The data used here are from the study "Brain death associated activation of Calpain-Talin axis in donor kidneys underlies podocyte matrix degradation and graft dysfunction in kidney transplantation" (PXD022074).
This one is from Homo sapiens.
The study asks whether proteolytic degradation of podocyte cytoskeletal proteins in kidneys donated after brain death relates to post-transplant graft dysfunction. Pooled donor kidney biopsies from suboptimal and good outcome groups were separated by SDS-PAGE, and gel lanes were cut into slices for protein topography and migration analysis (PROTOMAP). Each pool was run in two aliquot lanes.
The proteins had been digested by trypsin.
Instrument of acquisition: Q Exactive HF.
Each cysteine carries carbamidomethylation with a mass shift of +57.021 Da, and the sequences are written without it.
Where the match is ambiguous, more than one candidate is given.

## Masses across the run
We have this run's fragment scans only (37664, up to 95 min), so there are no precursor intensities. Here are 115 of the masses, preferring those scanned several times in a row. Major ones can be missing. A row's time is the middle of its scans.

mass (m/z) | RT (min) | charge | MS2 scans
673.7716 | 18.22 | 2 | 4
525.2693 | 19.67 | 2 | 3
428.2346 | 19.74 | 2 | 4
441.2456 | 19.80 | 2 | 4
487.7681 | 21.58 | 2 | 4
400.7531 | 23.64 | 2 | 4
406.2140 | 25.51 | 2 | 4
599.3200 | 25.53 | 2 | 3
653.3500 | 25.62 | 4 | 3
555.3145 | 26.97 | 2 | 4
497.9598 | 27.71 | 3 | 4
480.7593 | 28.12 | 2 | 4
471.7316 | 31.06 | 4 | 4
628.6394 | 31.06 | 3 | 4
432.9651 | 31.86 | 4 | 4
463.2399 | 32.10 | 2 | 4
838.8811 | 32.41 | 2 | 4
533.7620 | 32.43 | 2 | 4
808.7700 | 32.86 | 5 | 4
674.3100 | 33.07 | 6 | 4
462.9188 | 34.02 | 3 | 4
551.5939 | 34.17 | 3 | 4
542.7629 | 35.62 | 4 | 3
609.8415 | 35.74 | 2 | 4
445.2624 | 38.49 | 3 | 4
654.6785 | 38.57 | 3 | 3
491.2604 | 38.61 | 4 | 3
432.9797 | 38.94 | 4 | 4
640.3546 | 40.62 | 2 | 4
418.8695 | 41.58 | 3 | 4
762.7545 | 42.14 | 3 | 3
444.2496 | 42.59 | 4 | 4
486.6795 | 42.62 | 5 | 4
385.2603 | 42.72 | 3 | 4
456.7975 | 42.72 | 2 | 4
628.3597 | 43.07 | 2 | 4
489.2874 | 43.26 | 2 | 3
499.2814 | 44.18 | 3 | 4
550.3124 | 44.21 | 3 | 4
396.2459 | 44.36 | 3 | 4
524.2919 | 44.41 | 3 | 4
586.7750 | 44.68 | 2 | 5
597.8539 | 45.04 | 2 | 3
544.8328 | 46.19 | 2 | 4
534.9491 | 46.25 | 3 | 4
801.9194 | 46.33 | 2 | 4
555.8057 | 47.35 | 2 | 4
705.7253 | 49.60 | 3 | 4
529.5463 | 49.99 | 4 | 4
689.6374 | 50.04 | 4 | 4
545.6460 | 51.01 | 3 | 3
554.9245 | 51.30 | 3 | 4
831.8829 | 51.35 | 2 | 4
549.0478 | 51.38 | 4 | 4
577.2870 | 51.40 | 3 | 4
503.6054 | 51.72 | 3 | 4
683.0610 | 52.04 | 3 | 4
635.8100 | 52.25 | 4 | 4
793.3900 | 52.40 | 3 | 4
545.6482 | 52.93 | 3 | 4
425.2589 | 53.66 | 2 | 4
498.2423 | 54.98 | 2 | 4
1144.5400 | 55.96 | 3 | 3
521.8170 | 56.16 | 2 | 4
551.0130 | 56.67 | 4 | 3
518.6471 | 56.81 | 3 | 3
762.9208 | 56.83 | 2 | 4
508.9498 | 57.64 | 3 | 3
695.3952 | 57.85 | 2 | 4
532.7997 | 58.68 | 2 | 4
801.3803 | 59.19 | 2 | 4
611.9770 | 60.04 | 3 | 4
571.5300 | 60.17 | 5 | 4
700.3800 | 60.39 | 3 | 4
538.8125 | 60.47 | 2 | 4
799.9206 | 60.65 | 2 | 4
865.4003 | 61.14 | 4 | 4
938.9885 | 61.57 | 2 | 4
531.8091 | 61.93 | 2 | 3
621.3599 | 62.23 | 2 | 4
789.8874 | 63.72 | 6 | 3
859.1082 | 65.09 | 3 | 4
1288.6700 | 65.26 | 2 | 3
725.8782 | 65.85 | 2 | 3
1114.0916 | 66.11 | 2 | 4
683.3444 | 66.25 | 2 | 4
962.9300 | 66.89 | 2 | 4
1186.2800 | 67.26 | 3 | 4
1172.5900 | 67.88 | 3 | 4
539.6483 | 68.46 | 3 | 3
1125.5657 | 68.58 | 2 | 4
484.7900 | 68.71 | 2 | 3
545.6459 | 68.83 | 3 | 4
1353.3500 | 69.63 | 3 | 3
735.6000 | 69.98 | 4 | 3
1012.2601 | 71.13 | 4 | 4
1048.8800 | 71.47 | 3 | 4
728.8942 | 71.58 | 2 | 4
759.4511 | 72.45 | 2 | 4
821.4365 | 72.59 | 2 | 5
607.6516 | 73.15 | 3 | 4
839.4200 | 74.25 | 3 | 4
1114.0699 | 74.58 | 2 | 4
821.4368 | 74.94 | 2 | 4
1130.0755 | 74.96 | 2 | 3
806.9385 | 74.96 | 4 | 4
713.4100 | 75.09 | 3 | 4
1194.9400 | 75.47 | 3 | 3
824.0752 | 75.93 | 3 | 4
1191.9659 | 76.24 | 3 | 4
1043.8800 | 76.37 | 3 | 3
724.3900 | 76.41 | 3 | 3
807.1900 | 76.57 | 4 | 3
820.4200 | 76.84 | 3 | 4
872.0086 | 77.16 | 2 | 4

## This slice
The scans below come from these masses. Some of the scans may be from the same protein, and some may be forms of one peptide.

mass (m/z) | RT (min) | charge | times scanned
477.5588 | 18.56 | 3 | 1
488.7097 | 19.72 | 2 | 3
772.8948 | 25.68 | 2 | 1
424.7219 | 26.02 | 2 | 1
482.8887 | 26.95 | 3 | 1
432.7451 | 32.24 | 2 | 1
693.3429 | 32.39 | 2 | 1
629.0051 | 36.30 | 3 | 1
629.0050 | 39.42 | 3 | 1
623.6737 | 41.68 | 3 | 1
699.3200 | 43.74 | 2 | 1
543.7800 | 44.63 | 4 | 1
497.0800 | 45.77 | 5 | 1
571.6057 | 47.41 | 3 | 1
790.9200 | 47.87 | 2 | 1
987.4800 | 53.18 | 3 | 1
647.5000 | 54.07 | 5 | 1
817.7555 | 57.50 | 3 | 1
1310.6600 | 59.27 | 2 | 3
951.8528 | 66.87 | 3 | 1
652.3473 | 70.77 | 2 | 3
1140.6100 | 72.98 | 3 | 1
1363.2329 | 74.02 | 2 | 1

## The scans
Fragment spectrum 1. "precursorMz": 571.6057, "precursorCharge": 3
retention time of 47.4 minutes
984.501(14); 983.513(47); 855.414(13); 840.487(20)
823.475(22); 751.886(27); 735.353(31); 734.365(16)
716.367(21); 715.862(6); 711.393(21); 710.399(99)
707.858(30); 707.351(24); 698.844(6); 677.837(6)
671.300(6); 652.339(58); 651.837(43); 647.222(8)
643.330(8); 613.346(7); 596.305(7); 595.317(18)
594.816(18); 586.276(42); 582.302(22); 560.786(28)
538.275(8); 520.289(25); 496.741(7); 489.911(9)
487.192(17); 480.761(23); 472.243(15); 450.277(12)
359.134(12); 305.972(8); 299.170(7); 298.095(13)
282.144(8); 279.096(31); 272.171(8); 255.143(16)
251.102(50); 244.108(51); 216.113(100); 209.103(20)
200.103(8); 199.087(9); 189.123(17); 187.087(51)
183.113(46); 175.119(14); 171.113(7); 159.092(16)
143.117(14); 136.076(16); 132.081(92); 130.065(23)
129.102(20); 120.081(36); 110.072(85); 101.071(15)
Best match: GWDYAHCLPYFRK - firm
Protein: Choline dehydrogenase, mitochondrial (CHDH, Q8NE62)
Fragment annotation:
mz,ion
450.277,y3
613.346,y4
710.399,y5
823.475,y6
983.513,y7
560.786,y8^2+
596.305,y9^2+
677.837,y10^2+
735.353,y11^2+
244.108,b2
359.134,b3
129.102,y1-H2O
216.113,a2
487.192,internal DYAH
110.072,imm H
120.081,imm F
136.076,imm Y
159.092,imm W

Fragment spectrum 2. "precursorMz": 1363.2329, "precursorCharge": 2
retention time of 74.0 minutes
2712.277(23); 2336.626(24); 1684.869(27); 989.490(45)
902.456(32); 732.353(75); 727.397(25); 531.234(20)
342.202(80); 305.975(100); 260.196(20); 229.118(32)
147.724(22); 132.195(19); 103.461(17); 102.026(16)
Best match: EVILSGGAINSPQLLMLSGIGNADDLK - good
Protein: Choline dehydrogenase, mitochondrial (CHDH, Q8NE62)
Fragment annotation:
mz,ion
260.196,y2
732.353,y7
902.456,y9
989.490,y10
229.118,b2
342.202,b3
727.397,b8

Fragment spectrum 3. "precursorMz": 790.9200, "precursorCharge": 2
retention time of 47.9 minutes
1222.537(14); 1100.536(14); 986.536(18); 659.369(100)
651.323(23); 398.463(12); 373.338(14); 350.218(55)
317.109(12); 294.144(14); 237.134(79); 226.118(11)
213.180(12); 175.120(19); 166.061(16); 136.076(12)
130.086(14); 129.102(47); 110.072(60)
Best match: VHLMNPMVPGLTGSK - good
Protein: Tyrosine--tRNA ligase, cytoplasmic (YARS1, P54577)
Fragment annotation:
mz,ion
659.369,y7
986.536,y10
237.134,b2
350.218,b3
129.102,y1-H2O
130.086,y1-NH3
110.072,imm H

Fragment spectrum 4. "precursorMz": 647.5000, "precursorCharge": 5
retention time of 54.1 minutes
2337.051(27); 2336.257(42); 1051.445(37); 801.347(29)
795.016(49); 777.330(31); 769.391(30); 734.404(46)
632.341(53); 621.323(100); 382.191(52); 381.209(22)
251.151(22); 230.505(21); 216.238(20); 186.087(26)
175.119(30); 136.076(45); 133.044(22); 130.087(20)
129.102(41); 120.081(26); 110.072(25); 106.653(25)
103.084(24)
Best match: IHMPAALVANLCDDRYNWCYHTEVQR as its M+1 isotope - tentative or IHMPAALVAN[Deamidated]LCDDRYNWCYHTEVQR - tentative or IHMPAALVANLCDDRYN[Deamidated]WCYHTEVQR - speculative
Deamidation and a 13C precursor both add about 1 Da.
Protein: Choline dehydrogenase, mitochondrial (CHDH, Q8NE62)
Fragment annotation under the best match:
mz,ion
175.119,y1
632.341,y5
769.391,y6
1051.445,y15^2+
251.151,b2
382.191,b3
621.323,b6
734.404,b7
186.087,internal AN
110.072,imm H
133.044,imm C(cam)
136.076,imm Y

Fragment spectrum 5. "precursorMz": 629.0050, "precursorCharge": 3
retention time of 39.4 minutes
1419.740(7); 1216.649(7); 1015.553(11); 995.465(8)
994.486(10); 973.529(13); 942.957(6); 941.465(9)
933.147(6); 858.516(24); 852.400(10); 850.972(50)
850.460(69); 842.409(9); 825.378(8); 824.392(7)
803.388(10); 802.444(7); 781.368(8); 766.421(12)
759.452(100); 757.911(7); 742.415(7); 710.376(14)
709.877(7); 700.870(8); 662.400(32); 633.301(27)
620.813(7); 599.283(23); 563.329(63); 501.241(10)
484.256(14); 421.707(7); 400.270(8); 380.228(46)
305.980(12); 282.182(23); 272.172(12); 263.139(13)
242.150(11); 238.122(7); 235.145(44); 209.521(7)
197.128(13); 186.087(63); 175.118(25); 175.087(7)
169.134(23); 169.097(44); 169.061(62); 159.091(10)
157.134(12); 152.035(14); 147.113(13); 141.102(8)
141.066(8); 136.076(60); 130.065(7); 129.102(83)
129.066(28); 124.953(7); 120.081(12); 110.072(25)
Best match: GQPALW[Oxidation]DKDVPVYKPR - good
Protein: Choline dehydrogenase, mitochondrial (CHDH, Q8NE62)
Fragment annotation:
mz,ion
175.118,y1
272.172,y2
400.270,y3
563.329,y4
662.400,y5
759.452,y6
380.228,y6^2+
858.516,y7
973.529,y8
1216.649,y10
709.877,y11^2+
766.421,y12^2+
850.460,y14^2+
186.087,b2
742.415,y6-NH3
700.870,y11-H2O^2+
757.911,y12-NH3^2+
169.061,b2-NH3
141.102,internal PA-CO
169.097,internal PA
169.134,internal VP-CO
197.128,internal VP
235.145,internal VY-CO
263.139,internal VY
282.182,internal PAL
484.256,internal PALW[Oxidation]
599.283,internal PALW[Oxidation]D
136.076,imm Y
159.091,imm W

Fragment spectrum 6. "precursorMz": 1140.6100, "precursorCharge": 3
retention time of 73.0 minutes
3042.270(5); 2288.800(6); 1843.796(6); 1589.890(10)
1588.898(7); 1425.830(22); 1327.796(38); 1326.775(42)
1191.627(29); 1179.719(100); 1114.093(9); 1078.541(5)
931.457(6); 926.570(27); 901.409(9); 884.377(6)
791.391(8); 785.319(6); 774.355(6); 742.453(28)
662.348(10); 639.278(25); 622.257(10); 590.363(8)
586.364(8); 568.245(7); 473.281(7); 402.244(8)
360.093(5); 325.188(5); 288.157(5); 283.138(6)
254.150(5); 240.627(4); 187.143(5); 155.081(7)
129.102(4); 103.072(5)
Best match: SVTLEDGKTFIPGQGNNAYVFPGVALGVIAGGIR as its M+2 isotope - fair
Protein: NADP-dependent malic enzyme, mitochondrial (ME3, Q16798), if the peptide is right
Fragment annotation:
mz,ion
402.244,y4
473.281,y5
586.364,y6
742.453,y8
926.570,y10
1179.719,y13
590.363,y13^2+
1326.775,y14
1425.830,y15
1588.898,y16
1114.093,y23^2+
288.157,b3
931.457,b9
1078.541,b10
1191.627,b11
155.081,internal PG
254.150,internal PGV
283.138,internal PGQ
325.188,internal PGVA
568.245,internal PGQGNN
1589.890,y16 iso1

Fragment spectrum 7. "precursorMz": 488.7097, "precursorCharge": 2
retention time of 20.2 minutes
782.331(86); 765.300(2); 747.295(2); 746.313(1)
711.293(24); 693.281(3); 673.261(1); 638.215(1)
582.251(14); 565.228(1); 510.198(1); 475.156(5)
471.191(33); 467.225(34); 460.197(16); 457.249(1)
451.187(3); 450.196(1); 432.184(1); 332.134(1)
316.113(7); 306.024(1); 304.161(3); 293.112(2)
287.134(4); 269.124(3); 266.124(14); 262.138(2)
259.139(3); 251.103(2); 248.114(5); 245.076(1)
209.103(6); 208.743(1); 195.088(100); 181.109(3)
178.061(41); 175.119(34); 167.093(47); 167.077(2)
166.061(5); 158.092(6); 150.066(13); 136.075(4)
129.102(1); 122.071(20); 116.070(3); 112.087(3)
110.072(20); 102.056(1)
Best match: GHAEDYER - firm
Protein: Choline dehydrogenase, mitochondrial (CHDH, Q8NE62)
Fragment annotation:
mz,ion
175.119,y1
304.161,y2
467.225,y3
582.251,y4
711.293,y5
782.331,y6
460.197,y7^2+
195.088,b2
266.124,b3
510.198,b5
673.261,b6
158.092,y1-NH3
287.134,y2-NH3
450.196,y3-NH3
565.228,y4-NH3
693.281,y5-H2O
765.300,y6-NH3
248.114,b3-H2O
167.093,a2
181.109,internal HA-CO
209.103,internal HA
245.076,internal ED
293.112,internal YE
316.113,internal AED
102.056,imm E
110.072,imm H
112.087,imm R-NH3
136.075,imm Y

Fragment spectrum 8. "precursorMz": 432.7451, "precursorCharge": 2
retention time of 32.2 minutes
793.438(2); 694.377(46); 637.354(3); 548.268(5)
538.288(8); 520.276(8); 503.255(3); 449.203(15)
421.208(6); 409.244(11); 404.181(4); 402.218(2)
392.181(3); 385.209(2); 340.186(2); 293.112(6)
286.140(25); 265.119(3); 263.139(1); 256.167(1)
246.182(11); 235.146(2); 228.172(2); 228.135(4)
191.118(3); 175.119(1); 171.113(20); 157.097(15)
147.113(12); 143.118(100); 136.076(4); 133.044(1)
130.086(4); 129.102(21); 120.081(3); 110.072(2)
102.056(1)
Best match: AVGVEYVK - firm
Protein: Choline dehydrogenase, mitochondrial (CHDH, Q8NE62)
Fragment annotation:
mz,ion
147.113,y1
246.182,y2
409.244,y3
538.288,y4
637.354,y5
694.377,y6
793.438,y7
171.113,b2
228.135,b3
129.102,y1-H2O
130.086,y1-NH3
228.172,y2-H2O
520.276,y4-H2O
143.118,a2
157.097,internal VG
235.146,internal YV-CO
256.167,internal VGV
263.139,internal YV
265.119,internal EY-CO
286.140,internal GVE
293.112,internal EY
385.209,internal VGVE
392.181,internal VEY
449.203,internal GVEY
102.056,imm E
136.076,imm Y

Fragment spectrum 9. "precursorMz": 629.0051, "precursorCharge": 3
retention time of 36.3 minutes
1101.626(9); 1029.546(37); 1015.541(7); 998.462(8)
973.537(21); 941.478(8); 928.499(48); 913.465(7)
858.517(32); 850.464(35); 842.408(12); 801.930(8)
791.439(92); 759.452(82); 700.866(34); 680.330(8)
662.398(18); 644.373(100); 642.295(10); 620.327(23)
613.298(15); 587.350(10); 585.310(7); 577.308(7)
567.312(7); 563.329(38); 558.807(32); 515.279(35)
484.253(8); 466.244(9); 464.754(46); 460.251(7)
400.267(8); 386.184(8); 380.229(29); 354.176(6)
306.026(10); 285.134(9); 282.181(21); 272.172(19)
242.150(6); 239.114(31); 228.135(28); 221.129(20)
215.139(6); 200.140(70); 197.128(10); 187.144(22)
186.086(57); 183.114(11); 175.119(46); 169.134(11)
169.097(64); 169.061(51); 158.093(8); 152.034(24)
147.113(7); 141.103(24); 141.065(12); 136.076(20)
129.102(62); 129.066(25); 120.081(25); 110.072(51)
Same precursor as scan 5, but 3 min earlier. Recurring here: scan 5's y3, y4, y5, y6, y6^2+, y7, y8 and y14^2+.
Best match: GQPALW[Oxidation]DKDVPVYKPR - fair
Protein: Choline dehydrogenase, mitochondrial (CHDH, Q8NE62), if the peptide is right
Fragment annotation:
mz,ion
175.119,y1
272.172,y2
400.267,y3
563.329,y4
662.398,y5
759.452,y6
380.229,y6^2+
858.517,y7
973.537,y8
1101.626,y9
801.930,y13^2+
850.464,y14^2+
567.312,y14^3+
186.086,b2
354.176,b4
700.866,y11-H2O^2+
169.061,b2-NH3
158.093,a2
282.181,internal PAL
484.253,internal PALW[Oxidation]
136.076,imm Y

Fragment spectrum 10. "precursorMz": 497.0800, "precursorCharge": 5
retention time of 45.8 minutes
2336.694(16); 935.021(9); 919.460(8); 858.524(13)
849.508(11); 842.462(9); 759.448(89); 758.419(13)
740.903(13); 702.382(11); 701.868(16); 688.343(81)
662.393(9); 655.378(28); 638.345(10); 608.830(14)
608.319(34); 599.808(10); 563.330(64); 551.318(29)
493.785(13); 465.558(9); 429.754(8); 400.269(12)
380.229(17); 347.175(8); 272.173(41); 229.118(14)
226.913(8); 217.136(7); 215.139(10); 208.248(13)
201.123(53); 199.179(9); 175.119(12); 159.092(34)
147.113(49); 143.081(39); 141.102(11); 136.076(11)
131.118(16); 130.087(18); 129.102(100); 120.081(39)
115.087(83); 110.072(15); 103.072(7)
Best match: AADIIKGQPALWDKDVPVYKPR as its M+1 isotope - firm
Protein: Choline dehydrogenase, mitochondrial (CHDH, Q8NE62)
Fragment annotation:
mz,ion
175.119,y1
272.173,y2
400.269,y3
563.330,y4
662.393,y5
759.448,y6
380.229,y6^2+
858.524,y7
551.318,y9^2+
608.830,y10^2+
701.868,y11^2+
758.419,y12^2+
842.462,y14^2+
935.021,y16^2+
143.081,b2
115.087,a2
201.123,internal DI-CO
229.118,internal DI
136.076,imm Y
159.092,imm W

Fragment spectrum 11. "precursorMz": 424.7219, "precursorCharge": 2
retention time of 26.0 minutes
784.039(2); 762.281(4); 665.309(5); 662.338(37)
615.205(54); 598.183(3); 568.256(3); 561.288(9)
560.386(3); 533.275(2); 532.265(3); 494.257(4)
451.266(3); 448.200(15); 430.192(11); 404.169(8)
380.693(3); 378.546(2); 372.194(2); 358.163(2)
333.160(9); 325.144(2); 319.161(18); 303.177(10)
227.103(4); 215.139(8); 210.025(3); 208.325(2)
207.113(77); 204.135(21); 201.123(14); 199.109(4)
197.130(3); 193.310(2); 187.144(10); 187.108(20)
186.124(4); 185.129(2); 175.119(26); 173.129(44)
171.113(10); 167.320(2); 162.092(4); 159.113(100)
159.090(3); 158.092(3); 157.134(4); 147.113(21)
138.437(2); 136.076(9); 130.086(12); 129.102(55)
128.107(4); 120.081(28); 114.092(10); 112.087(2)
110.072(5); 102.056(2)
Best match: SVTLEDGK - firm
Protein: NADP-dependent malic enzyme, mitochondrial (ME3, Q16798)
Fragment annotation:
mz,ion
147.113,y1
204.135,y2
319.161,y3
448.200,y4
561.288,y5
662.338,y6
187.108,b2
129.102,y1-H2O
130.086,y1-NH3
186.124,y2-H2O
430.192,y4-H2O
159.113,a2
358.163,internal LED
102.056,imm E

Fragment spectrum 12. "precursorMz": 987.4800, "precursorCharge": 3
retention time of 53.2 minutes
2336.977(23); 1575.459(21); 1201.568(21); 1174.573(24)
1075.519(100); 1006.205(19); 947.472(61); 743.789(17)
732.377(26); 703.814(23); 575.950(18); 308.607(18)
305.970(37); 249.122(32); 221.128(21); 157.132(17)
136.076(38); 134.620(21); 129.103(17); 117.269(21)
Best match: ALASAGSESRDEYSYVVVGAGSAGCVLAGR as its M+1 isotope - tentative
Protein: Choline dehydrogenase, mitochondrial (CHDH, Q8NE62), if the peptide is right
Fragment annotation:
mz,ion
732.377,y7
947.472,y10
1075.519,y12
1201.568,y23^2+
703.814,b14-H2O^2+
157.132,a2
136.076,imm Y

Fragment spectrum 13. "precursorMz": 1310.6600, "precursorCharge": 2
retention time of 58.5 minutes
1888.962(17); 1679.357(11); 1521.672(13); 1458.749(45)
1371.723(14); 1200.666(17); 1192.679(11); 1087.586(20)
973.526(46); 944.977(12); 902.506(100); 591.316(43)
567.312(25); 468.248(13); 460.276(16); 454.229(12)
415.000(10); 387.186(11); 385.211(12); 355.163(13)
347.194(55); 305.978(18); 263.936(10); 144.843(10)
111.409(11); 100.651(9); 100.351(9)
Best match: VVDASIM[Oxidation]PSM[Oxidation]VSGNLNAPTIMIAEK - good
Protein: Choline dehydrogenase, mitochondrial (CHDH, Q8NE62)
Fragment annotation:
mz,ion
347.194,y3
460.276,y4
591.316,y5
902.506,y8
973.526,y9
1087.586,y10
1200.666,y11
1371.723,y13
1458.749,y14
1888.962,y18
944.977,y18^2+
385.211,b4
454.229,b5-H2O
567.312,b6-H2O
387.186,internal DASI

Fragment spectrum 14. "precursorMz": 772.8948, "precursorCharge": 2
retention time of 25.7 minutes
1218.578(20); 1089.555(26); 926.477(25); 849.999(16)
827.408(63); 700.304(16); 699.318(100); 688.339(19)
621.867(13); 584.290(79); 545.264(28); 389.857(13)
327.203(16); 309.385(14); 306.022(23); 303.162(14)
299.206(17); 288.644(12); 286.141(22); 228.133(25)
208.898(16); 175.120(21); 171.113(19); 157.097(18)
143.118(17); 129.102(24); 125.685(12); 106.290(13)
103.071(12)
Compared with scan 8, the neutral mass is about 680.30 Da heavier. Recurring here: scan 8's b2 and b3. Moved by the same mass: that scan's y1 to 827.408 (y7 here), y2 to 926.477 (y8 here), y3 to 1089.555 (y9 here), y4 to 1218.578 (y10 here).
Best match: AVGVEYVKN[Deamidated]GQSHR - firm
Protein: Choline dehydrogenase, mitochondrial (CHDH, Q8NE62)
Fragment annotation:
mz,ion
175.120,y1
584.290,y5
699.318,y6
827.408,y7
926.477,y8
1089.555,y9
1218.578,y10
171.113,b2
228.133,b3
327.203,b4
143.118,a2
299.206,a4
129.102,internal VG-CO
157.097,internal VG
286.141,internal GVE

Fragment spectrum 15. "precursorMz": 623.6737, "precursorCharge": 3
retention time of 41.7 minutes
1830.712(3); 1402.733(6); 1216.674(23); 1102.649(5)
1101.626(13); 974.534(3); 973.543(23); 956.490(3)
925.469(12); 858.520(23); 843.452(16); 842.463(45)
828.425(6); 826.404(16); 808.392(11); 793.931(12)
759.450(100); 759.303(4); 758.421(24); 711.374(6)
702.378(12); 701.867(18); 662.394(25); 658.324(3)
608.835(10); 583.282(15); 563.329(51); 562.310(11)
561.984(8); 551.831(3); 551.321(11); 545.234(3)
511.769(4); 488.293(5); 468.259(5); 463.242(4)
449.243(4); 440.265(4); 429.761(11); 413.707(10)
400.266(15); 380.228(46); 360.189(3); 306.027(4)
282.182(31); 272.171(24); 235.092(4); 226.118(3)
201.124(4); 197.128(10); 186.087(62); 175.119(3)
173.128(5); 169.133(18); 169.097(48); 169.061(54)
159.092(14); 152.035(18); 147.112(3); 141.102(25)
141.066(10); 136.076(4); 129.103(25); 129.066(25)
Compared with scan 5, this peptide measures about 15.99 Da lighter. Shared peaks include scan 5's y3, y4, y5, y6, y6^2+, y7, y8 and y10. Moved by the same mass, divided by the ion's charge: scan 5's y11^2+ to 701.867, y12^2+ to 758.421, y14^2+ to 842.463.
Best match: GQPALWDKDVPVYKPR - firm
Protein: Choline dehydrogenase, mitochondrial (CHDH, Q8NE62)
Fragment annotation:
mz,ion
175.119,y1
272.171,y2
400.266,y3
563.329,y4
662.394,y5
759.450,y6
380.228,y6^2+
858.520,y7
429.761,y7^2+
973.543,y8
1101.626,y9
551.321,y9^2+
1216.674,y10
608.835,y10^2+
1402.733,y11
701.867,y11^2+
758.421,y12^2+
793.931,y13^2+
842.463,y14^2+
186.087,b2
169.061,b2-NH3
449.243,b5-H2O
141.102,internal PA-CO
169.097,internal PA
169.133,internal VP-CO
197.128,internal VP
226.118,internal QP
282.182,internal PAL
360.189,internal PVY
468.259,internal PALW
545.234,internal WDKD
583.282,internal PALWD
136.076,imm Y
159.092,imm W

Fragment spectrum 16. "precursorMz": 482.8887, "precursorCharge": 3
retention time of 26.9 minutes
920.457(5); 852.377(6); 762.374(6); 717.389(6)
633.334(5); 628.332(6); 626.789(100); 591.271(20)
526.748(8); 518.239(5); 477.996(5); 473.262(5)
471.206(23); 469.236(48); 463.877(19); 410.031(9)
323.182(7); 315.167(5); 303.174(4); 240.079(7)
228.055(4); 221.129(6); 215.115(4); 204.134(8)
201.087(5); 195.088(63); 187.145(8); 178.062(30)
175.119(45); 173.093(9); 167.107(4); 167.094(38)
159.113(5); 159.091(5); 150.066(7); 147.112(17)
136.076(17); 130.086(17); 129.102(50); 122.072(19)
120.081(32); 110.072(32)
Best match: GHAEDYERWQR - firm
Protein: Choline dehydrogenase, mitochondrial (CHDH, Q8NE62)
Fragment annotation:
mz,ion
175.119,y1
303.174,y2
323.182,y4^2+
469.236,y6^2+
526.748,y7^2+
591.271,y8^2+
626.789,y9^2+
463.877,y10^3+
195.088,b2
628.332,y4-NH3
518.239,y7-NH3^2+
167.094,a2
173.093,internal AE-CO
201.087,internal AE
110.072,imm H
136.076,imm Y
159.091,imm W

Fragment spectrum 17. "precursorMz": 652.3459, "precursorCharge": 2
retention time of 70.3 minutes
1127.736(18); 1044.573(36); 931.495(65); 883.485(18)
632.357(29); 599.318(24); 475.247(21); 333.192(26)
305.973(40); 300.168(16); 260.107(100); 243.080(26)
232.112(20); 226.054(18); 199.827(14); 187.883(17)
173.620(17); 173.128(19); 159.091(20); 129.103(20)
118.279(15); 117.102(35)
Best match: VCIGLEWLWK - good
Protein: Choline dehydrogenase, mitochondrial (CHDH, Q8NE62)
Fragment annotation:
mz,ion
333.192,y2
632.357,y4
931.495,y7
260.107,b2
129.103,y1-H2O
232.112,a2
300.168,internal WL
159.091,imm W

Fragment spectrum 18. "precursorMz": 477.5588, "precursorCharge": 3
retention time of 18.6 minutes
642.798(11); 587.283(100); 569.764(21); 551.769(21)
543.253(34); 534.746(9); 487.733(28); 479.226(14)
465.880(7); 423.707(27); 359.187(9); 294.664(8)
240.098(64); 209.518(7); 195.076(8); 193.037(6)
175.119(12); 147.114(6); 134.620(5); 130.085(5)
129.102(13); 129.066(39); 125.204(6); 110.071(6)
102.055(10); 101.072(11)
Best match: EQAQQEEQRER - firm
Protein: Transcription factor EB (TFEB, P19484)
Fragment annotation:
mz,ion
175.119,y1
294.664,y4^2+
359.187,y5^2+
423.707,y6^2+
487.733,y7^2+
551.769,y8^2+
587.283,y9^2+
479.226,y7-NH3^2+
543.253,y8-NH3^2+
642.798,y10-NH3^2+
240.098,b2-H2O
102.055,a1
101.072,imm Q

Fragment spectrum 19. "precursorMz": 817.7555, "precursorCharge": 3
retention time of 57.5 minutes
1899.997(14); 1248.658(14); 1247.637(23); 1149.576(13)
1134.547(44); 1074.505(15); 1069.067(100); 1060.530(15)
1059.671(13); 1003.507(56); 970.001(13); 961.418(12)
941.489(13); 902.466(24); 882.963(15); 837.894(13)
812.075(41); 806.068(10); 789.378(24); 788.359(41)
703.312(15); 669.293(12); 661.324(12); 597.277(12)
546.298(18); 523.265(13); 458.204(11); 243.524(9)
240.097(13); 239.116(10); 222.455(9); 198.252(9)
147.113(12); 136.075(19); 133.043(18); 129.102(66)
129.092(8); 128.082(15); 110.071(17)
Best match: QQSDLDKYIILMTLQDRNEK - good
Protein: NADP-dependent malic enzyme, mitochondrial (ME3, Q16798)
Fragment annotation:
mz,ion
147.113,y1
546.298,y4
661.324,y5
789.378,y6
902.466,y7
1003.507,y8
1134.547,y9
1247.637,y10
129.102,y1-H2O
239.116,b2-H2O
240.097,b2-NH3
961.418,b8-NH3
1074.505,b9-NH3
812.075,parent-NH3^3+
136.075,imm Y

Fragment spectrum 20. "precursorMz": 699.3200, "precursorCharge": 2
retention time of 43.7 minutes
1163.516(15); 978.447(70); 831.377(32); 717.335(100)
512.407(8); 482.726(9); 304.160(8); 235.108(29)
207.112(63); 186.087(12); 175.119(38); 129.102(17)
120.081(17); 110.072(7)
Best match: SFGQFNPGCVER - firm
Protein: RNA-binding protein 47 (RBM47, A0AV96)
Fragment annotation:
mz,ion
175.119,y1
304.160,y2
717.335,y6
831.377,y7
978.447,y8
1163.516,y10
235.108,b2
207.112,a2
186.087,internal GQ
120.081,imm F

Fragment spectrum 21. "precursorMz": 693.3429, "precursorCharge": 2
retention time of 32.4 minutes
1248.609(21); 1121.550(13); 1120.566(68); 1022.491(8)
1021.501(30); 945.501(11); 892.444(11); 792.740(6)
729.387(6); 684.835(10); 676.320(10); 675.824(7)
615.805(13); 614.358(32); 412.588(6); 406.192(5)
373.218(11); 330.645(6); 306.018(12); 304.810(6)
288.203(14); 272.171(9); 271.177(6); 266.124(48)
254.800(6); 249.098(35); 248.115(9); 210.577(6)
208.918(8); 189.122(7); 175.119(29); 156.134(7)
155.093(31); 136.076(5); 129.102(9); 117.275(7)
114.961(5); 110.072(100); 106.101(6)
Best match: HQVEYDQLTPR - firm
Protein: Harmonin (USH1C, Q9Y6N9)
Fragment annotation:
mz,ion
175.119,y1
272.171,y2
373.218,y3
614.358,y5
729.387,y6
892.444,y7
1021.501,y8
1120.566,y9
1248.609,y10
266.124,b2
615.805,y10-H2O^2+
248.115,b2-H2O
249.098,b2-NH3
684.835,parent-NH3^2+
110.072,imm H
136.076,imm Y

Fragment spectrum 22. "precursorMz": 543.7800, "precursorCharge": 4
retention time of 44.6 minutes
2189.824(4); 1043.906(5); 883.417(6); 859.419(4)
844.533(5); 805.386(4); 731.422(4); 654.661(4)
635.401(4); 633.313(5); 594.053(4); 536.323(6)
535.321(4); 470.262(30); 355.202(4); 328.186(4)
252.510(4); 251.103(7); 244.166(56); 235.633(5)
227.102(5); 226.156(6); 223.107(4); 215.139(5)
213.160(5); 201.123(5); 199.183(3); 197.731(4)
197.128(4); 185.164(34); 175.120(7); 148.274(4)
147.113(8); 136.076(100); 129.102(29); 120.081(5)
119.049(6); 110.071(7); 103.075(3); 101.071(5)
Best match: VLDYAYKHNLASYYPEPK as its M+1 isotope - good
Protein: NADP-dependent malic enzyme, mitochondrial (ME3, Q16798)
Fragment annotation:
mz,ion
147.113,y1
244.166,y2
470.262,y4
235.633,y4^2+
633.313,y5
883.417,y7
213.160,b2
328.186,b3
129.102,y1-H2O
226.156,y2-H2O
355.202,y3-H2O
185.164,a2
223.107,internal SY-CO
227.102,internal PE
251.103,internal SY
110.071,imm H
136.076,imm Y

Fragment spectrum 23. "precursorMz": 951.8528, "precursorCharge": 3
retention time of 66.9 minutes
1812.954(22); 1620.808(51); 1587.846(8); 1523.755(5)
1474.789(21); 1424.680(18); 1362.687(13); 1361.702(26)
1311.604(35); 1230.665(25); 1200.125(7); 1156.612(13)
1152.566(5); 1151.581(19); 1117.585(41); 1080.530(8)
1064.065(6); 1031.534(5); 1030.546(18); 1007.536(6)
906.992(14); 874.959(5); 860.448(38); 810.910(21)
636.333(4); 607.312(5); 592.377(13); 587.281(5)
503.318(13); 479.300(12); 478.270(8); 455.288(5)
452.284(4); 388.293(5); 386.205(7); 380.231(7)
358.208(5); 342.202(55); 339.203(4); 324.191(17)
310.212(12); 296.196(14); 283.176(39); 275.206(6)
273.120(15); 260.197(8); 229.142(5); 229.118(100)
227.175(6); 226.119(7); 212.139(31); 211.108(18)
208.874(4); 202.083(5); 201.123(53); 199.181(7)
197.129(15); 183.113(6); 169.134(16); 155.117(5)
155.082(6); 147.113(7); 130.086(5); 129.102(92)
Relative to scan 2, the neutral mass is about 128.09 Da heavier. Recurring here: scan 2's b2 and b3. Shifted by that mass: that scan's y7 to 860.448 (y8 here), y9 to 1030.546 (y10 here), y10 to 1117.585 (y11 here).
Best match: EVILSGGAINSPQLLMLSGIGNADDLKK - firm
Protein: Choline dehydrogenase, mitochondrial (CHDH, Q8NE62)
Fragment annotation:
mz,ion
147.113,y1
275.206,y2
388.293,y3
503.318,y4
860.448,y8
1030.546,y10
1117.585,y11
1230.665,y12
1361.702,y13
1474.789,y14
1587.846,y15
1812.954,y17
906.992,y17^2+
1007.536,y19^2+
1064.065,y20^2+
1156.612,y23^2+
1200.125,y24^2+
229.118,b2
342.202,b3
455.288,b4
129.102,y1-H2O
130.086,y1-NH3
478.270,y9-H2O^2+
211.108,b2-H2O
324.191,b3-H2O
201.123,a2
199.181,internal IL-CO
202.083,internal NS
226.119,internal PQ
227.175,internal IL
273.120,internal SGGA
339.203,internal PQL
386.205,internal AINS
452.284,internal PQLL

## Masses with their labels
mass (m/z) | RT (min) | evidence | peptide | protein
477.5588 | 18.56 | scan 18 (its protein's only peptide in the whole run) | EQAQQEEQRER | TFEB (rests on one peptide)
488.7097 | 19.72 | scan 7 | GHAEDYER | CHDH
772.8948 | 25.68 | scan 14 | AVGVEYVKN[Deamidated]GQSHR | CHDH
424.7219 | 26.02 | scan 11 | SVTLEDGK | ME3
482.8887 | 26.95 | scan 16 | GHAEDYERWQR | CHDH
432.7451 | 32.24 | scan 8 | AVGVEYVK | CHDH
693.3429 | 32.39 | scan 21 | HQVEYDQLTPR | USH1C
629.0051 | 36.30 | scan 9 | GQPALW[Oxidation]DKDVPVYKPR (uncertain) | CHDH, if the peptide is right
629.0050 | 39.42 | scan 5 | GQPALW[Oxidation]DKDVPVYKPR | CHDH
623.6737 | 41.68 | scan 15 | GQPALWDKDVPVYKPR | CHDH
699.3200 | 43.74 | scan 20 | SFGQFNPGCVER | RBM47
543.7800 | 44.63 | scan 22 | VLDYAYKHNLASYYPEPK as its M+1 isotope | ME3
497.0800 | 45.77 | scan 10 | AADIIKGQPALWDKDVPVYKPR as its M+1 isotope | CHDH
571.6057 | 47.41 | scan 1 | GWDYAHCLPYFRK | CHDH
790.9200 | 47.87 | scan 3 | VHLMNPMVPGLTGSK | YARS1
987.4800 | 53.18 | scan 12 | ALASAGSESRDEYSYVVVGAGSAGCVLAGR as its M+1 isotope (uncertain) | CHDH, if the peptide is right
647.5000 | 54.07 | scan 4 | IHMPAALVANLCDDRYNWCYHTEVQR as its M+1 isotope (uncertain) | CHDH
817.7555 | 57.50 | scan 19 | QQSDLDKYIILMTLQDRNEK | ME3
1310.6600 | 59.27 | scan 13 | VVDASIM[Oxidation]PSM[Oxidation]VSGNLNAPTIMIAEK | CHDH
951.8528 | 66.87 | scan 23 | EVILSGGAINSPQLLMLSGIGNADDLKK | CHDH
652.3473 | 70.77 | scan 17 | VCIGLEWLWK | CHDH
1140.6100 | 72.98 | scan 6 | SVTLEDGKTFIPGQGNNAYVFPGVALGVIAGGIR as its M+2 isotope (uncertain) | ME3, if the peptide is right
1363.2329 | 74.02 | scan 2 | EVILSGGAINSPQLLMLSGIGNADDLK | CHDH

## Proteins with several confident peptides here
- Scans 1, 2, 4, 5, 7, 8, 10, 13, 14, 15, 16, 17 and 23: 12 peptides of Choline dehydrogenase, mitochondrial (CHDH, Q8NE62). These scans cover residues 88-113, 142-152, 157-169, 272-285, 291-318, 362-371 and 542-588 of its 594 residues. Scans 9 and 12 may belong here too.
- Scans 11, 19 and 22: 3 peptides of NADP-dependent malic enzyme, mitochondrial (ME3, Q16798). These scans cover residues 100-119, 473-480 and 552-569 of its 604 residues. Scan 6 may belong here too.